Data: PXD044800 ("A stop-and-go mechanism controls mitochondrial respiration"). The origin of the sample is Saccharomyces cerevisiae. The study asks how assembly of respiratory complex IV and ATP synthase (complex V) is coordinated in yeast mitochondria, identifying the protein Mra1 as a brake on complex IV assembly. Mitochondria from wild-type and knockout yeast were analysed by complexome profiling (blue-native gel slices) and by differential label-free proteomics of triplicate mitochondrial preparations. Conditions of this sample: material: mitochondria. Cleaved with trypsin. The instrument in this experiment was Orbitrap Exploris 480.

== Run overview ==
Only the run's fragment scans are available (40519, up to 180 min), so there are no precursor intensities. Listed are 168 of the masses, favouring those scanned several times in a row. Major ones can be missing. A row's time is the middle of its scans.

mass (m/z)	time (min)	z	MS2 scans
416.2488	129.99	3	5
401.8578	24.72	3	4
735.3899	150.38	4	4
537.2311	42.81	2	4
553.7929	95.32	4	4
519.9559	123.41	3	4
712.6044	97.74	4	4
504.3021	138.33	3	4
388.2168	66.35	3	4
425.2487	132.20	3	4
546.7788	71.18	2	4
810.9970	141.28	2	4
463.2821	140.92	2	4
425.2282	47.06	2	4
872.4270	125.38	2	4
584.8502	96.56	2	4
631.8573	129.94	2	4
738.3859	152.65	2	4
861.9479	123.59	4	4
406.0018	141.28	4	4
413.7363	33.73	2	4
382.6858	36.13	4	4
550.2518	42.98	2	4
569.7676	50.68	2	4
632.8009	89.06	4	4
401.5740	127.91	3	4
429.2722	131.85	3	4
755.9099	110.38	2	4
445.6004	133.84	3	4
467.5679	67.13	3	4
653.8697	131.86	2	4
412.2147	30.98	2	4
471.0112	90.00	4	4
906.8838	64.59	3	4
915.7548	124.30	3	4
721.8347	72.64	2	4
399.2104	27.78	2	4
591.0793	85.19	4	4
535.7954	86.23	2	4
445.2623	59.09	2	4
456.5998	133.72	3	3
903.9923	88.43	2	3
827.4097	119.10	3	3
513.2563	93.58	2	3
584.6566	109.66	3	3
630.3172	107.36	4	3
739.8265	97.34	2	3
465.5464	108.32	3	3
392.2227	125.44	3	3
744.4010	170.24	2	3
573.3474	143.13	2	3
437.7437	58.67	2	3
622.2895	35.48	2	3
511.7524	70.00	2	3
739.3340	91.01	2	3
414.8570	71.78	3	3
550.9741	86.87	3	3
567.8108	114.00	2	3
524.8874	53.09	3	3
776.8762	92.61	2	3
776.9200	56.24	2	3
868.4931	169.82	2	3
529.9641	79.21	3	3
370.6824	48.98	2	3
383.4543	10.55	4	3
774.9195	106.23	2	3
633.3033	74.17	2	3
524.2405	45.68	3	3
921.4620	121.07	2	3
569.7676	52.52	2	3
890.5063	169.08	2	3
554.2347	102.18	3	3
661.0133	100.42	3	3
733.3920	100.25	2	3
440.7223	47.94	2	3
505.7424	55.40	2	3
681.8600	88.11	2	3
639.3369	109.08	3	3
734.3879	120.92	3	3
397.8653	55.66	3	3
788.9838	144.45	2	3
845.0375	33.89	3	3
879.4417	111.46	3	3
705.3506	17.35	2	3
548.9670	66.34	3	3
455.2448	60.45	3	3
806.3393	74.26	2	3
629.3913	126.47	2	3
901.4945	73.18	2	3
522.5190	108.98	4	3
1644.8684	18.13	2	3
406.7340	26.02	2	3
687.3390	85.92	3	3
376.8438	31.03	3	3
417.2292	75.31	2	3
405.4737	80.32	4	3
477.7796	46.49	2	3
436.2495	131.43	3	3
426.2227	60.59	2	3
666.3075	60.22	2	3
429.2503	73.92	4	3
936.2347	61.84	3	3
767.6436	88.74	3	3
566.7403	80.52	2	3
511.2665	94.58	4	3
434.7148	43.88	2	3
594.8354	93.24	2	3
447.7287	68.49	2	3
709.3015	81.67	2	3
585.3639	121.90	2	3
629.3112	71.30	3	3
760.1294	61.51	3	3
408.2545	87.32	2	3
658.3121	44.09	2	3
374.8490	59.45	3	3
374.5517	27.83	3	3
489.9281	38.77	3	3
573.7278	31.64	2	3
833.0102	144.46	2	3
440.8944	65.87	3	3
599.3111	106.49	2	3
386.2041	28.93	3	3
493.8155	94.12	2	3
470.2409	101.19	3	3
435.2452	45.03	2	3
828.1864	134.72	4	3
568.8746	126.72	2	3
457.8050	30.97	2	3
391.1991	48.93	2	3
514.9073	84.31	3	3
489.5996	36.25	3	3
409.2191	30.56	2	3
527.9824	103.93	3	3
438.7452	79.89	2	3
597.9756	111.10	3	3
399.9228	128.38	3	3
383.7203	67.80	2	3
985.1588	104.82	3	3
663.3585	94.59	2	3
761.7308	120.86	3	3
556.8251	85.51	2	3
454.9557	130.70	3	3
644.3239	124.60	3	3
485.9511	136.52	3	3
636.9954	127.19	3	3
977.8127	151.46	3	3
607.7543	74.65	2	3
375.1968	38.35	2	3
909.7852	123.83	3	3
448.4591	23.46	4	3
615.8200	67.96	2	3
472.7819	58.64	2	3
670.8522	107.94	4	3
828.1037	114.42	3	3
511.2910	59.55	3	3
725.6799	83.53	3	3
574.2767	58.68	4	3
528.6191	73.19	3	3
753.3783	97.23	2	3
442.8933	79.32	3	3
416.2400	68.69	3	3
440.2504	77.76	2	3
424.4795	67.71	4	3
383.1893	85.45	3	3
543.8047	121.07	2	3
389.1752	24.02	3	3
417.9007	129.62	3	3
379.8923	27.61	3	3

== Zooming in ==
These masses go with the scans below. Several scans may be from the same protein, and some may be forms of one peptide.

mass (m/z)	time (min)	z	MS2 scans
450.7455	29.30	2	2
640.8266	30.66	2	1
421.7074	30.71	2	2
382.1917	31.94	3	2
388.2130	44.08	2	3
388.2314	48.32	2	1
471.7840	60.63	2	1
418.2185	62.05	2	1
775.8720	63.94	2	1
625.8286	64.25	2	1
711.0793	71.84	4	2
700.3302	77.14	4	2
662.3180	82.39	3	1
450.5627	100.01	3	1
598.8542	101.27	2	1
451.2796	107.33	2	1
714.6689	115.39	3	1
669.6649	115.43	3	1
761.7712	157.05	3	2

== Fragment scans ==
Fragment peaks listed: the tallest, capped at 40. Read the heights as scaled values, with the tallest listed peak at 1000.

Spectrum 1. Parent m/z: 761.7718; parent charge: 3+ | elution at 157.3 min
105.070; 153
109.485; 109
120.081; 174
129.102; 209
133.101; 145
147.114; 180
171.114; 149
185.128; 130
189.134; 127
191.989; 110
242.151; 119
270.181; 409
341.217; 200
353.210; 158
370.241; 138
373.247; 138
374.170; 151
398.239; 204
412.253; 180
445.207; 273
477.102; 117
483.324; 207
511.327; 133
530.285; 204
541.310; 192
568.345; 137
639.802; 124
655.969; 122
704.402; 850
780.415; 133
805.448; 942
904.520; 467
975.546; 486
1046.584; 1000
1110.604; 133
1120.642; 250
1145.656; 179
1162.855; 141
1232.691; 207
Labelled peaks:
ion	m/z
Imm-F	120.081
a2	129.102
y1	147.114
internal GL	171.114
internal IA	185.128
internal IAG	242.151
b3	270.181
b4	341.217
internal PFE	374.170
b5	398.239
internal PFEA	445.207
b6	511.327
b7	568.345
y6	704.402
y7	805.448
y8	904.520
y9	975.546
y10	1046.584
b13-H2O	1120.642
y11	1145.656
y12	1232.691
Call: GVIAGLGAGLLESVAAVTPFEAIK (confidence 99%)

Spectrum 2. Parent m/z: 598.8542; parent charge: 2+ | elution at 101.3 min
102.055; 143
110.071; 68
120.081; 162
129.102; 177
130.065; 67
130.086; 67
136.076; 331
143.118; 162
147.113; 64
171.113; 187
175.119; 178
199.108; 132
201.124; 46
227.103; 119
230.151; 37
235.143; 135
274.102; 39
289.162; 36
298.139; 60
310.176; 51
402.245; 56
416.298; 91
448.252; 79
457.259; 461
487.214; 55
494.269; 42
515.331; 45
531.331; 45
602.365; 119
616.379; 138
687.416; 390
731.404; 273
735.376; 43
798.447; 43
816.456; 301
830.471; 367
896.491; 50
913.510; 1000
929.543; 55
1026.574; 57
Labelled peaks:
ion	m/z
Imm-E	102.055
a2	143.118
b2	171.113
y1	175.119
internal PE-CO	199.108
internal PE	227.103
y2	289.162
internal PEA	298.139
y3	402.245
y8-H2O(2+)	448.252
y8(2+)	457.259
y4	515.331
y5	616.379
y6	687.416
y7-H2O	798.447
y7	816.456
y8-NH3	896.491
y8	913.510
Call: GILPEATIINR (confidence 99%)

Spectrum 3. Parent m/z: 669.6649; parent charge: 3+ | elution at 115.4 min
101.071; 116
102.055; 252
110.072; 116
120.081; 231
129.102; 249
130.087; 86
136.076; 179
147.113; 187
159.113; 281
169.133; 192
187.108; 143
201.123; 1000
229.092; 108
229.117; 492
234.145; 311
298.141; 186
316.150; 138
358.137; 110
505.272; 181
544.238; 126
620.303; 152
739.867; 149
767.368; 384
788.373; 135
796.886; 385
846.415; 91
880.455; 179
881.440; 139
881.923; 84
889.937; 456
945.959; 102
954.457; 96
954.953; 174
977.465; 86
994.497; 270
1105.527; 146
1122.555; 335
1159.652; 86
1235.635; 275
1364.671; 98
Labelled peaks:
ion	m/z
Imm-Q	101.071
Imm-E	102.055
Imm-F	120.081
y1-H2O	129.102
y1-NH3	130.087
y1	147.113
internal SV-CO	159.113
internal SV	187.108
a2	201.123
internal NN	229.092
b2	229.117
y2	234.145
b3-H2O	298.141
b3	316.150
internal NNE	358.137
y4	505.272
y5	620.303
y12(2+)	739.867
y6	767.368
y13-NH3(2+)	788.373
y13(2+)	796.886
y14(2+)	846.415
y7	880.455
y15(2+)	889.937
y16(2+)	954.457
y16(2+) 13C	954.953
y8-NH3	977.465
y8	994.497
y9-NH3	1105.527
y9	1122.555
y10	1235.635
y11	1364.671
Call: VESVNNELQNIFDRDSK (confidence 99%)

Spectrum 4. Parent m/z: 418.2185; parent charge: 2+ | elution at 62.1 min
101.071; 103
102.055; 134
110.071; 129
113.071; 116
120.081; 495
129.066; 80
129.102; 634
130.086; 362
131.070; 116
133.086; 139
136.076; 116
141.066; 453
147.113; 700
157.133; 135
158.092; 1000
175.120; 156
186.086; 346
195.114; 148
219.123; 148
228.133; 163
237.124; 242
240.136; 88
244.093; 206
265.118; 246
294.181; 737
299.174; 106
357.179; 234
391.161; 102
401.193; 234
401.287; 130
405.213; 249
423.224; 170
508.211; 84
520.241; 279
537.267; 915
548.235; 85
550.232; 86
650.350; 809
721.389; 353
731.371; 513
Labelled peaks:
ion	m/z
Imm-E	102.055
Imm-F	120.081
y1-H2O	129.102
y1-NH3	130.086
y1	147.113
a2	158.092
b2	186.086
internal LN	228.133
internal NE	244.093
y2	294.181
b3	299.174
internal LNE	357.179
internal NEF	391.161
y3-H2O	405.213
y3	423.224
y4-NH3	520.241
y4	537.267
y5	650.350
y6	721.389
Call: NALNEFK (confidence 99%)

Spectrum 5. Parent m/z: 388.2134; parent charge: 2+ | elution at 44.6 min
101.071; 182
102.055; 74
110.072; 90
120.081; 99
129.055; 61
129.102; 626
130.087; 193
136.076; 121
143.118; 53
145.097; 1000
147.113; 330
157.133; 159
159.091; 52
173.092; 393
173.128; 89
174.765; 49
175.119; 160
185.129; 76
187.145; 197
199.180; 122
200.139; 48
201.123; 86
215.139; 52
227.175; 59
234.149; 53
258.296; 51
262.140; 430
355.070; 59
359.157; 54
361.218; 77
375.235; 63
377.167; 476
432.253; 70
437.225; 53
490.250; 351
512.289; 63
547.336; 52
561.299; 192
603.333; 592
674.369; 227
Labelled peaks:
ion	m/z
y1-H2O	129.102
y1-NH3	130.087
a2	145.097
y1	147.113
internal AL-CO	157.133
b2	173.092
internal AL	185.129
internal LI-CO	199.180
internal LI	227.175
y2	262.140
y3-H2O	359.157
y3	377.167
y4	490.250
y5	603.333
y6	674.369
Call: TALIDDK (confidence 99%)

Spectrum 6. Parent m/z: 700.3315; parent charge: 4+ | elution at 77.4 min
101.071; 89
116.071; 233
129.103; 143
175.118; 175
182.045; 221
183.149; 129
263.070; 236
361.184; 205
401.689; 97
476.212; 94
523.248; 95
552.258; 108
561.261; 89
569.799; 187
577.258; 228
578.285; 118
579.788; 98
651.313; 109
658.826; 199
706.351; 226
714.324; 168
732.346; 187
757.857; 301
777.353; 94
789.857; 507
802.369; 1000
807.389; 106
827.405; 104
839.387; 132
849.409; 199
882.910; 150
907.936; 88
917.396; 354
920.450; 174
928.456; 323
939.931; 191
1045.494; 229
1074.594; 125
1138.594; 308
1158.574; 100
Labelled peaks:
ion	m/z
Imm-Q	101.071
y1	175.118
internal DM[Oxidation]	263.070
y3	361.184
y7(2+)	401.689
y4	476.212
y9(2+)	523.248
b10-H2O(2+)	552.258
b10(2+)	561.261
y5	577.258
b5	578.285
y10(2+)	579.788
y12(2+)	658.826
b6	706.351
y13(2+)	732.346
y14-CH4SO(2+)	757.857
y14(2+)	789.857
y7	802.369
y15-CH4SO(2+)	807.389
y15(2+)	839.387
b7	849.409
y16(2+)	882.910
y8	917.396
b8	920.450
y17(2+)	939.931
y9	1045.494
y10	1158.574
Call: TPHEIQE[Methyl]ANSVDM[Oxidation]SALKDPQTDADR (confidence 90%)

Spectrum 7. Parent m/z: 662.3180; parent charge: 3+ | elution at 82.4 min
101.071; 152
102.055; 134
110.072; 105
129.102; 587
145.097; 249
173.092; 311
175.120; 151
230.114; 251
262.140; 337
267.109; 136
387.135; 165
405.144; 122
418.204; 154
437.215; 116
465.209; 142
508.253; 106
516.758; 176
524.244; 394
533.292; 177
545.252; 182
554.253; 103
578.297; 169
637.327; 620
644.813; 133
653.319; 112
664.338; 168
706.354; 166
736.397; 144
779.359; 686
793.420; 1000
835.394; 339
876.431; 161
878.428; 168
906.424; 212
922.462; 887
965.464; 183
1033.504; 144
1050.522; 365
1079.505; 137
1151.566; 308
Labelled peaks:
ion	m/z
Imm-Q	101.071
Imm-E	102.055
Imm-H	110.072
y2	262.140
internal DMSA	405.144
b7(2+)	418.204
a4	437.215
b4	465.209
internal HEIQ	508.253
y5	533.292
b10-H2O(2+)	545.252
b10(2+)	554.253
b5	578.297
y6	664.338
b6	706.354
y7	779.359
b7	835.394
y8	878.428
b8	906.424
y9	965.464
y10	1079.505
Call: TPHEIQEANSVDMSALKD (confidence 90%)

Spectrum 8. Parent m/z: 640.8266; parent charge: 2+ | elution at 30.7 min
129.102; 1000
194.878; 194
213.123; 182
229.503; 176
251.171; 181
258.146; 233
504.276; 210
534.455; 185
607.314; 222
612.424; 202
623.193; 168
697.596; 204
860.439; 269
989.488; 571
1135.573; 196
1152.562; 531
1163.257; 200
Labelled peaks:
ion	m/z
y1-H2O	129.102
y2-NH3	258.146
y4	504.276
y7	860.439
y8	989.488
y9	1152.562
Call: KYEQ[Deamidated]QVTQQK (confidence 60%); alternatively KYEQQ[Deamidated]VTQQK (confidence 30%); alternatively another sequence or form (confidence 10%)

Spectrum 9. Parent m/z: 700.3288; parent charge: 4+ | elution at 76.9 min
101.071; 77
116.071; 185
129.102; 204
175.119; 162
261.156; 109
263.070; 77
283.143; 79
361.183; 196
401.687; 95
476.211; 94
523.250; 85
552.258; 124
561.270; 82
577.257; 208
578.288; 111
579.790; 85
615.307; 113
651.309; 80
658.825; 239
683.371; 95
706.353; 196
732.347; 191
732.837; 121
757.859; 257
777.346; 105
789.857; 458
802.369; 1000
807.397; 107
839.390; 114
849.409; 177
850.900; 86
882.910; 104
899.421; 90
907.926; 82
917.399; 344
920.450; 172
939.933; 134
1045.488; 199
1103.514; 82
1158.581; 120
Same precursor as scan 6. Recurring here: scan 6's y10, y10(2+), y12(2+), y13(2+), y14(2+), y15(2+), y16(2+) and y17(2+).
Labelled peaks:
ion	m/z
Imm-Q	101.071
y1	175.119
internal DM[Oxidation]	263.070
y3	361.183
y7(2+)	401.687
y4	476.211
y9(2+)	523.250
b10-H2O(2+)	552.258
b10(2+)	561.270
y5	577.257
b5	578.288
y10(2+)	579.790
y11(2+)	615.307
y12(2+)	658.825
b6	706.353
y13(2+)	732.347
y14-CH4SO(2+)	757.859
y14(2+)	789.857
y7	802.369
y15-CH4SO(2+)	807.397
y15(2+)	839.390
b7	849.409
y16(2+)	882.910
y17-CH4SO(2+)	907.926
y8	917.399
b8	920.450
y17(2+)	939.933
y9	1045.488
b10-H2O	1103.514
y10	1158.581
Call: TPHEIQE[Methyl]ANSVDM[Oxidation]SALKDPQTDADR (confidence 90%)

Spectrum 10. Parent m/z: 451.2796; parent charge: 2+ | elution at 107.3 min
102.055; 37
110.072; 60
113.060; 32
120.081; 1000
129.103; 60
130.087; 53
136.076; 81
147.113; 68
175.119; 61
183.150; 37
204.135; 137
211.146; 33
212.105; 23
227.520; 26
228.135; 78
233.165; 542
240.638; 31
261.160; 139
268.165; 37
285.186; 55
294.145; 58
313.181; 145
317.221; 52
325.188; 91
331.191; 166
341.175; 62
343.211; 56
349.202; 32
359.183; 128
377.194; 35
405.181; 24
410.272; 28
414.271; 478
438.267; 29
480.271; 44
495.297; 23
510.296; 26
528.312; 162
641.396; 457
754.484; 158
Labelled peaks:
ion	m/z
Imm-F	120.081
y1-H2O	129.103
y1-NH3	130.087
y1	147.113
internal PL-CO	183.150
y2	204.135
internal PL	211.146
internal NP	212.105
internal LN	228.135
a2	233.165
b2	261.160
internal PLG	268.165
y3	317.221
internal LNP	325.188
y4	414.271
y5	528.312
y6	641.396
y7	754.484
Call: FLLNPLGK (confidence 99%)

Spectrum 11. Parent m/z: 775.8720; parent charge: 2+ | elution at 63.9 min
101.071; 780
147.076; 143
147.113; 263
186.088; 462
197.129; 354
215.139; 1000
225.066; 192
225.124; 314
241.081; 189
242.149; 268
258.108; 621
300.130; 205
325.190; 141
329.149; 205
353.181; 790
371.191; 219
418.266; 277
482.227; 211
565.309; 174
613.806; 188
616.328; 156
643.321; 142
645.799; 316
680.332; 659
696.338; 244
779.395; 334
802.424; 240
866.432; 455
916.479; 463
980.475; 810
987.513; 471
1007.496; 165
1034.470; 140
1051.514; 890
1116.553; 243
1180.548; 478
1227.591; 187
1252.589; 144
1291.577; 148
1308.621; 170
Labelled peaks:
ion	m/z
Imm-Q	101.071
y1	147.113
internal AN	186.088
a2	215.139
b2-H2O	225.124
internal IQ	242.149
internal QE	258.108
internal QEA	329.149
b3-H2O	353.181
b3	371.191
y4	418.266
b4-H2O	482.227
y5	565.309
y6-CH4SO	616.328
y12-H2O(2+)	645.799
y6	680.332
y7	779.395
y8	866.432
y9-CH4SO	916.479
y9	980.475
y10-CH4SO	987.513
y10-NH3	1034.470
y10	1051.514
y11-CH4SO	1116.553
y11	1180.548
y12-NH3	1291.577
y12	1308.621
Call: EIQEANSVDM[Oxidation]SALK (confidence 99%)

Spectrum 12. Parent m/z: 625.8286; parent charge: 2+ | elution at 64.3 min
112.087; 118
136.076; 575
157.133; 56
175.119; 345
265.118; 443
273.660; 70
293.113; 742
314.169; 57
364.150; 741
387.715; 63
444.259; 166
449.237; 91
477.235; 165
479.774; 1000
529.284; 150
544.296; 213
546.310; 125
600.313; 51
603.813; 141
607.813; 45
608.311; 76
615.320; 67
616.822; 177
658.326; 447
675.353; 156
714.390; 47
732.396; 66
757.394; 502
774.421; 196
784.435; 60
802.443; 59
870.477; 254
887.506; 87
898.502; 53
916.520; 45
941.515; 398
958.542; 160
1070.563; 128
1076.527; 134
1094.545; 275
Labelled peaks:
ion	m/z
Imm-R-NH3	112.087
Imm-Y	136.076
y1	175.119
a2	265.118
b2	293.113
internal EAL	314.169
b3	364.150
y6(2+)	387.715
y7(2+)	444.259
a4	449.237
b4	477.235
y8(2+)	479.774
y4-NH3	529.284
y9(2+)	544.296
y4	546.310
parent-H2O(2+)	616.822
y5-NH3	658.326
y5	675.353
y6-NH3	757.394
y6	774.421
y7-NH3	870.477
y7	887.506
y8-NH3	941.515
y8	958.542
y9-NH3	1070.563
Call: YEALVETNRR (confidence 99%)

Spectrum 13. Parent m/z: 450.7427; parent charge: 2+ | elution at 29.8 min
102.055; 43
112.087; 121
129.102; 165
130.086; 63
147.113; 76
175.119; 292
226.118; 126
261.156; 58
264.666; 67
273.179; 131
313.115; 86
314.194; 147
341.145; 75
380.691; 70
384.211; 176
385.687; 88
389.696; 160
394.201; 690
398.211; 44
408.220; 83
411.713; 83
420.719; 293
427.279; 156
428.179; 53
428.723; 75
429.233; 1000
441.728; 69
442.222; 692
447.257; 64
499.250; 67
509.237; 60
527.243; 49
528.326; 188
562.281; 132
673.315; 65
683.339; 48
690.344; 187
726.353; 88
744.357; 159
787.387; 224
Labelled peaks:
ion	m/z
y1-H2O	129.102
y1-NH3	130.086
y1	147.113
y2	261.156
internal PQD	341.145
y7-NH3(2+)	385.687
y7(2+)	394.201
internal PQDS	428.179
y4	447.257
internal PQDSV	527.243
y5	562.281
y6-NH3	673.315
y6	690.344
Call: IPQDSVNK (confidence 98%)

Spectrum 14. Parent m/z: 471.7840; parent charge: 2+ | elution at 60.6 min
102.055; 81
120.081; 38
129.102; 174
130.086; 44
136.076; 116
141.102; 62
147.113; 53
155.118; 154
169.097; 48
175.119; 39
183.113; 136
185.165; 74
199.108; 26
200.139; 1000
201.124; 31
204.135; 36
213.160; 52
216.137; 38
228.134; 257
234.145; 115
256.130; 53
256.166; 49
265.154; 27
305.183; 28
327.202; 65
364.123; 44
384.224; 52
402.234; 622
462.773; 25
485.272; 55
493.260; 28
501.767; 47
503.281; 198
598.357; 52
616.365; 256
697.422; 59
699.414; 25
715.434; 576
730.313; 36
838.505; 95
Labelled peaks:
ion	m/z
y1-H2O	129.102
y1-NH3	130.086
internal PA-CO	141.102
y1	147.113
internal PA	169.097
internal IV-CO	185.165
internal TP	199.108
a2	200.139
internal IV	213.160
y2-H2O	216.137
b2	228.134
y2	234.145
internal PAS	256.130
y3	305.183
b3	327.202
y4-H2O	384.224
y4	402.234
y5-H2O	485.272
y5	503.281
y6-H2O	598.357
y6	616.365
y7-H2O	697.422
y7	715.434
Call: NIVLTPASK (confidence 99%)

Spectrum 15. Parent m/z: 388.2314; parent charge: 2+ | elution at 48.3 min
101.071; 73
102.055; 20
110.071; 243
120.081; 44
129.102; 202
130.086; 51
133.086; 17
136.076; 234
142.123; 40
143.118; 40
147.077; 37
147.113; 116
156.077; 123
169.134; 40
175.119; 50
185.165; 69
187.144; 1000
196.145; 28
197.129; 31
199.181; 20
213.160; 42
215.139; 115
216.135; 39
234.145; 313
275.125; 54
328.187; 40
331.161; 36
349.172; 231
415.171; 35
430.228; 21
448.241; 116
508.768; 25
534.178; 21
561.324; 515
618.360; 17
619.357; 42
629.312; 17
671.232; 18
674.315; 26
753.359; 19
Labelled peaks:
ion	m/z
y1-H2O	129.102
y1-NH3	130.086
y1	147.113
internal LV-CO	185.165
a2	187.144
b2-H2O	197.129
internal LV	213.160
b2	215.139
y2-H2O	216.135
y2	234.145
internal LVD	328.187
y3-H2O	331.161
y3	349.172
y4-H2O	430.228
y4	448.241
y5	561.324
Call: TILVDSK (confidence 99%)

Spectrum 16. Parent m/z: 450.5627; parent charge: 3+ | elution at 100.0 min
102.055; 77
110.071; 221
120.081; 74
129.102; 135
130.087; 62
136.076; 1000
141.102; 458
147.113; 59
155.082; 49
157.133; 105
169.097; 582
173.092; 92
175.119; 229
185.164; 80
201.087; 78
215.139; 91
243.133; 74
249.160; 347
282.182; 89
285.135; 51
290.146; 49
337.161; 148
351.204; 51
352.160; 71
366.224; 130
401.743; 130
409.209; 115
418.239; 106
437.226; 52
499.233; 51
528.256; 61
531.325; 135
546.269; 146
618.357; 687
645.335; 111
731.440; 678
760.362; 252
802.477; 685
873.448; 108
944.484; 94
Labelled peaks:
ion	m/z
Imm-E	102.055
Imm-H	110.071
Imm-F	120.081
y1-H2O	129.102
y1-NH3	130.087
Imm-Y	136.076
y1	147.113
a2	249.160
internal DVH	352.160
y3	409.209
y7(2+)	437.226
internal DVHF	499.233
y4-H2O	528.256
y4	546.269
y5	645.335
y6	760.362
y7	873.448
y8	944.484
Call: YLEAIDVHFDK (confidence 99%)

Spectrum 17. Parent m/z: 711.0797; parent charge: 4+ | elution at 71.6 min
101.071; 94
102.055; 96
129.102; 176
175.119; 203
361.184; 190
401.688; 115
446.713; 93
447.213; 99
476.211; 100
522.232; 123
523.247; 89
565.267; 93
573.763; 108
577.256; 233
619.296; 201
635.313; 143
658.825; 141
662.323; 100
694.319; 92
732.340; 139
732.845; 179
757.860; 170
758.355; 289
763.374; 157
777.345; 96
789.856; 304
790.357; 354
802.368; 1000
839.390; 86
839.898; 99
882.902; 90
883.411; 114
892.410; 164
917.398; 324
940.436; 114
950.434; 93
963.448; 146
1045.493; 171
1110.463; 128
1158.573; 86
Labelled peaks:
ion	m/z
Imm-Q	101.071
Imm-E	102.055
y1	175.119
y3	361.184
y7(2+)	401.688
b7(2+)	446.713
b7(2+) 13C	447.213
y4	476.211
b4	522.232
y9(2+)	523.247
b10-H2O(2+)	573.763
y5	577.256
b5	635.313
y12(2+)	658.825
internal PH[Carbamidomethyl]EIQ	662.323
y13(2+)	732.340
y13(2+) 13C	732.845
y14-CH4SO(2+)	757.860
y14-CH4SO(2+) 13C	758.355
b6	763.374
y14(2+)	789.856
y14(2+) 13C	790.357
y7	802.368
y15(2+)	839.390
y15(2+) 13C	839.898
y16(2+)	882.902
y16(2+) 13C	883.411
b7	892.410
y8	917.398
b8	963.448
y9	1045.493
y10	1158.573
Call: TPH[Carbamidomethyl]EIQEANSVDM[Oxidation]SALKDPQTDADR (confidence 35%); alternatively [Carbamidomethyl]-TPHEIQEANSVDM[Oxidation]SALKDPQTDADR (confidence 30%); alternatively TPHE[Carbamidomethyl]IQEANSVDM[Oxidation]SALKDPQTDADR (confidence 10%); alternatively another sequence or form (confidence 25%)

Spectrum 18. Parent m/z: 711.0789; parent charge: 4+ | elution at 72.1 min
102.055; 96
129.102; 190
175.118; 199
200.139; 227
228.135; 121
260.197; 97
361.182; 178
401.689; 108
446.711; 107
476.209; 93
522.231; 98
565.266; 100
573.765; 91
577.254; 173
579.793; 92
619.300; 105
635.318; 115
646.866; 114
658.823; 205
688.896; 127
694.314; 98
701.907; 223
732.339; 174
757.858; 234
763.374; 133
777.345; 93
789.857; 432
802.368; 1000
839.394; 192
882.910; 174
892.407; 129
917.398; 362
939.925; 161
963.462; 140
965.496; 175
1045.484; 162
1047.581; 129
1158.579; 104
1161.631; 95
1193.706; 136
Labelled peaks:
ion	m/z
Imm-E	102.055
y1	175.118
y3	361.182
y7(2+)	401.689
b7(2+)	446.711
y4	476.209
b4	522.231
b10-H2O(2+)	573.765
y5	577.254
y10(2+)	579.793
b5	635.318
y12(2+)	658.823
y13(2+)	732.339
y14-CH4SO(2+)	757.858
b6	763.374
y14(2+)	789.857
y7	802.368
y15(2+)	839.394
y16(2+)	882.910
b7	892.407
y8	917.398
y17(2+)	939.925
b8	963.462
y9	1045.484
y10	1158.579
Call: TPH[Carbamidomethyl]EIQEANSVDM[Oxidation]SALKDPQTDADR (confidence 45%); alternatively [Carbamidomethyl]-TPHEIQEANSVDM[Oxidation]SALKDPQTDADR (confidence 15%); alternatively TPHE[Carbamidomethyl]IQEANSVDM[Oxidation]SALKDPQTDADR (confidence 15%); alternatively another sequence or form (confidence 25%)

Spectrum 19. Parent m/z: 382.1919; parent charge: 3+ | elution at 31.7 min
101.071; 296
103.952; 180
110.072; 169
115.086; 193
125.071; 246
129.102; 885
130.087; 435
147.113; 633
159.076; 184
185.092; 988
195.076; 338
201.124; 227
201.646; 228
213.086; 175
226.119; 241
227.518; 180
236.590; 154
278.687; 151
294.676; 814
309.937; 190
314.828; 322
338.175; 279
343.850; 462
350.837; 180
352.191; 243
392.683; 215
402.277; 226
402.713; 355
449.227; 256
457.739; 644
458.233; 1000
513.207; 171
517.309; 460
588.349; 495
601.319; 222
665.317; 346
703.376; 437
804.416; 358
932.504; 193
Labelled peaks:
ion	m/z
Imm-Q	101.071
y1-H2O	129.102
y1-NH3	130.087
y1	147.113
a2	185.092
b2-H2O	195.076
y3(2+)	201.646
b2	213.086
internal PQ	226.119
y5(2+)	294.676
y9(3+)	343.850
y6(2+)	352.191
y3	402.277
y7(2+)	402.713
y8-H2O(2+)	457.739
y8-NH3(2+)	458.233
y4	517.309
y5	588.349
y6	703.376
y7	804.416
Call: DPQTDADRVK (confidence 99%)

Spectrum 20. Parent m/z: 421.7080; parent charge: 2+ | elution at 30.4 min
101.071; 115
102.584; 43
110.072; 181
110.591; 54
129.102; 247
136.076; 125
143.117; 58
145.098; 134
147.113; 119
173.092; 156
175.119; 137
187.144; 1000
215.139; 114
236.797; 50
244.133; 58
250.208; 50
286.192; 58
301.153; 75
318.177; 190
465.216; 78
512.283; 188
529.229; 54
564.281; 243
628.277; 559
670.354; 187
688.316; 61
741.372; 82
Labelled peaks:
ion	m/z
y1-H2O	129.102
Imm-Y	136.076
y1	147.113
a2	187.144
b2	215.139
y3-NH3	301.153
y3	318.177
y4	465.216
y5-CH4SO	564.281
y5	628.277
Call: TLYM[Oxidation]NGK (confidence 99%)

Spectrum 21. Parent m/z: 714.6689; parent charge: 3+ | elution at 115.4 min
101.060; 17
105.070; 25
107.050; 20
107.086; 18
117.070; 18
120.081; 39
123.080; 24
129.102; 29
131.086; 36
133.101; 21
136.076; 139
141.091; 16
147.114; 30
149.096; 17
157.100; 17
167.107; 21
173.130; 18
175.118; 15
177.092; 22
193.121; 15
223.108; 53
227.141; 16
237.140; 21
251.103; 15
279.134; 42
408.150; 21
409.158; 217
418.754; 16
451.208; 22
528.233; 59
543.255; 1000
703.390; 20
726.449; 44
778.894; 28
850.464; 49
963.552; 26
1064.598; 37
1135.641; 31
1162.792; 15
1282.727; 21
Labelled peaks:
ion	m/z
Imm-F	120.081
y1-H2O	129.102
Imm-Y	136.076
y1	147.114
a2	223.108
b2	251.103
y6	703.390
y13(2+)	778.894
y7	850.464
y8	963.552
y9	1064.598
y10	1135.641
y11	1282.727
Call: YSSTM[Oxidation]NC[Carbamidomethyl]FATIFKEEGLK (confidence 99%)

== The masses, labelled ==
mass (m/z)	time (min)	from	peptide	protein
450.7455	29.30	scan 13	IPQDSVNK	PDX1
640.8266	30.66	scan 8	KYEQ[Deamidated]QVTQQK (site uncertain)	COX14
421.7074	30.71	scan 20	TLYM[Oxidation]NGK	COX14
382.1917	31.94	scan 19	DPQTDADRVK	RIP1
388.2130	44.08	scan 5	TALIDDK	CTP1
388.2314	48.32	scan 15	TILVDSK	AEP1
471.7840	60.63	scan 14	NIVLTPASK	AEP1
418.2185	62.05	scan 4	NALNEFK	HEM14
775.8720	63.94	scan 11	EIQEANSVDM[Oxidation]SALK	RIP1
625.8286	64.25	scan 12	YEALVETNRR	-
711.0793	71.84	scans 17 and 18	TPH[Carbamidomethyl]EIQEANSVDM[Oxidation]SALKDPQTDADR (only a guess)	RIP1, if the peptide is right
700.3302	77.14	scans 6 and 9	TPHEIQE[Methyl]ANSVDM[Oxidation]SALKDPQTDADR	RIP1
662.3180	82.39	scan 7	TPHEIQEANSVDMSALKD	RIP1
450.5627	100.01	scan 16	YLEAIDVHFDK	AEP1
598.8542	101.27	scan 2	GILPEATIINR	AEP1
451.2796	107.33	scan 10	FLLNPLGK	HEM14
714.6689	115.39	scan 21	YSSTM[Oxidation]NC[Carbamidomethyl]FATIFKEEGLK	CTP1
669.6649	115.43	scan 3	VESVNNELQNIFDRDSK	AEP1
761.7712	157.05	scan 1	GVIAGLGAGLLESVAAVTPFEAIK	CTP1

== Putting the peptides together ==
- Scans 1, 5 and 21: 3 peptides of Tricarboxylate transport protein (CTP1, P38152). These scans cover residues 111-141 and 250-267 of its 299 residues.
- Scans 2, 3, 14, 15 and 16: 5 peptides of ATPase expression protein 1, mitochondrial (AEP1, P32493). These scans cover residues 96-102, 127-135, 173-189 and 313-334 of its 518 residues.
- Scans 4 and 10: 2 peptides of Protoporphyrinogen oxidase (HEM14, P40012). These scans cover residues 131-138 and 284-290 of its 539 residues.
- Scans 6, 7, 9, 11 and 19: 4 peptides of Cytochrome b-c1 complex subunit Rieske, mitochondrial (RIP1, P08067). These scans cover residues 122-148 of its 215 residues. Scans 17 and 18 may belong here too.
- Scans 8 and 20: 2 peptides of Cytochrome c oxidase assembly protein COX14 (COX14, P39103). These scans cover residues 36-52 of its 70 residues.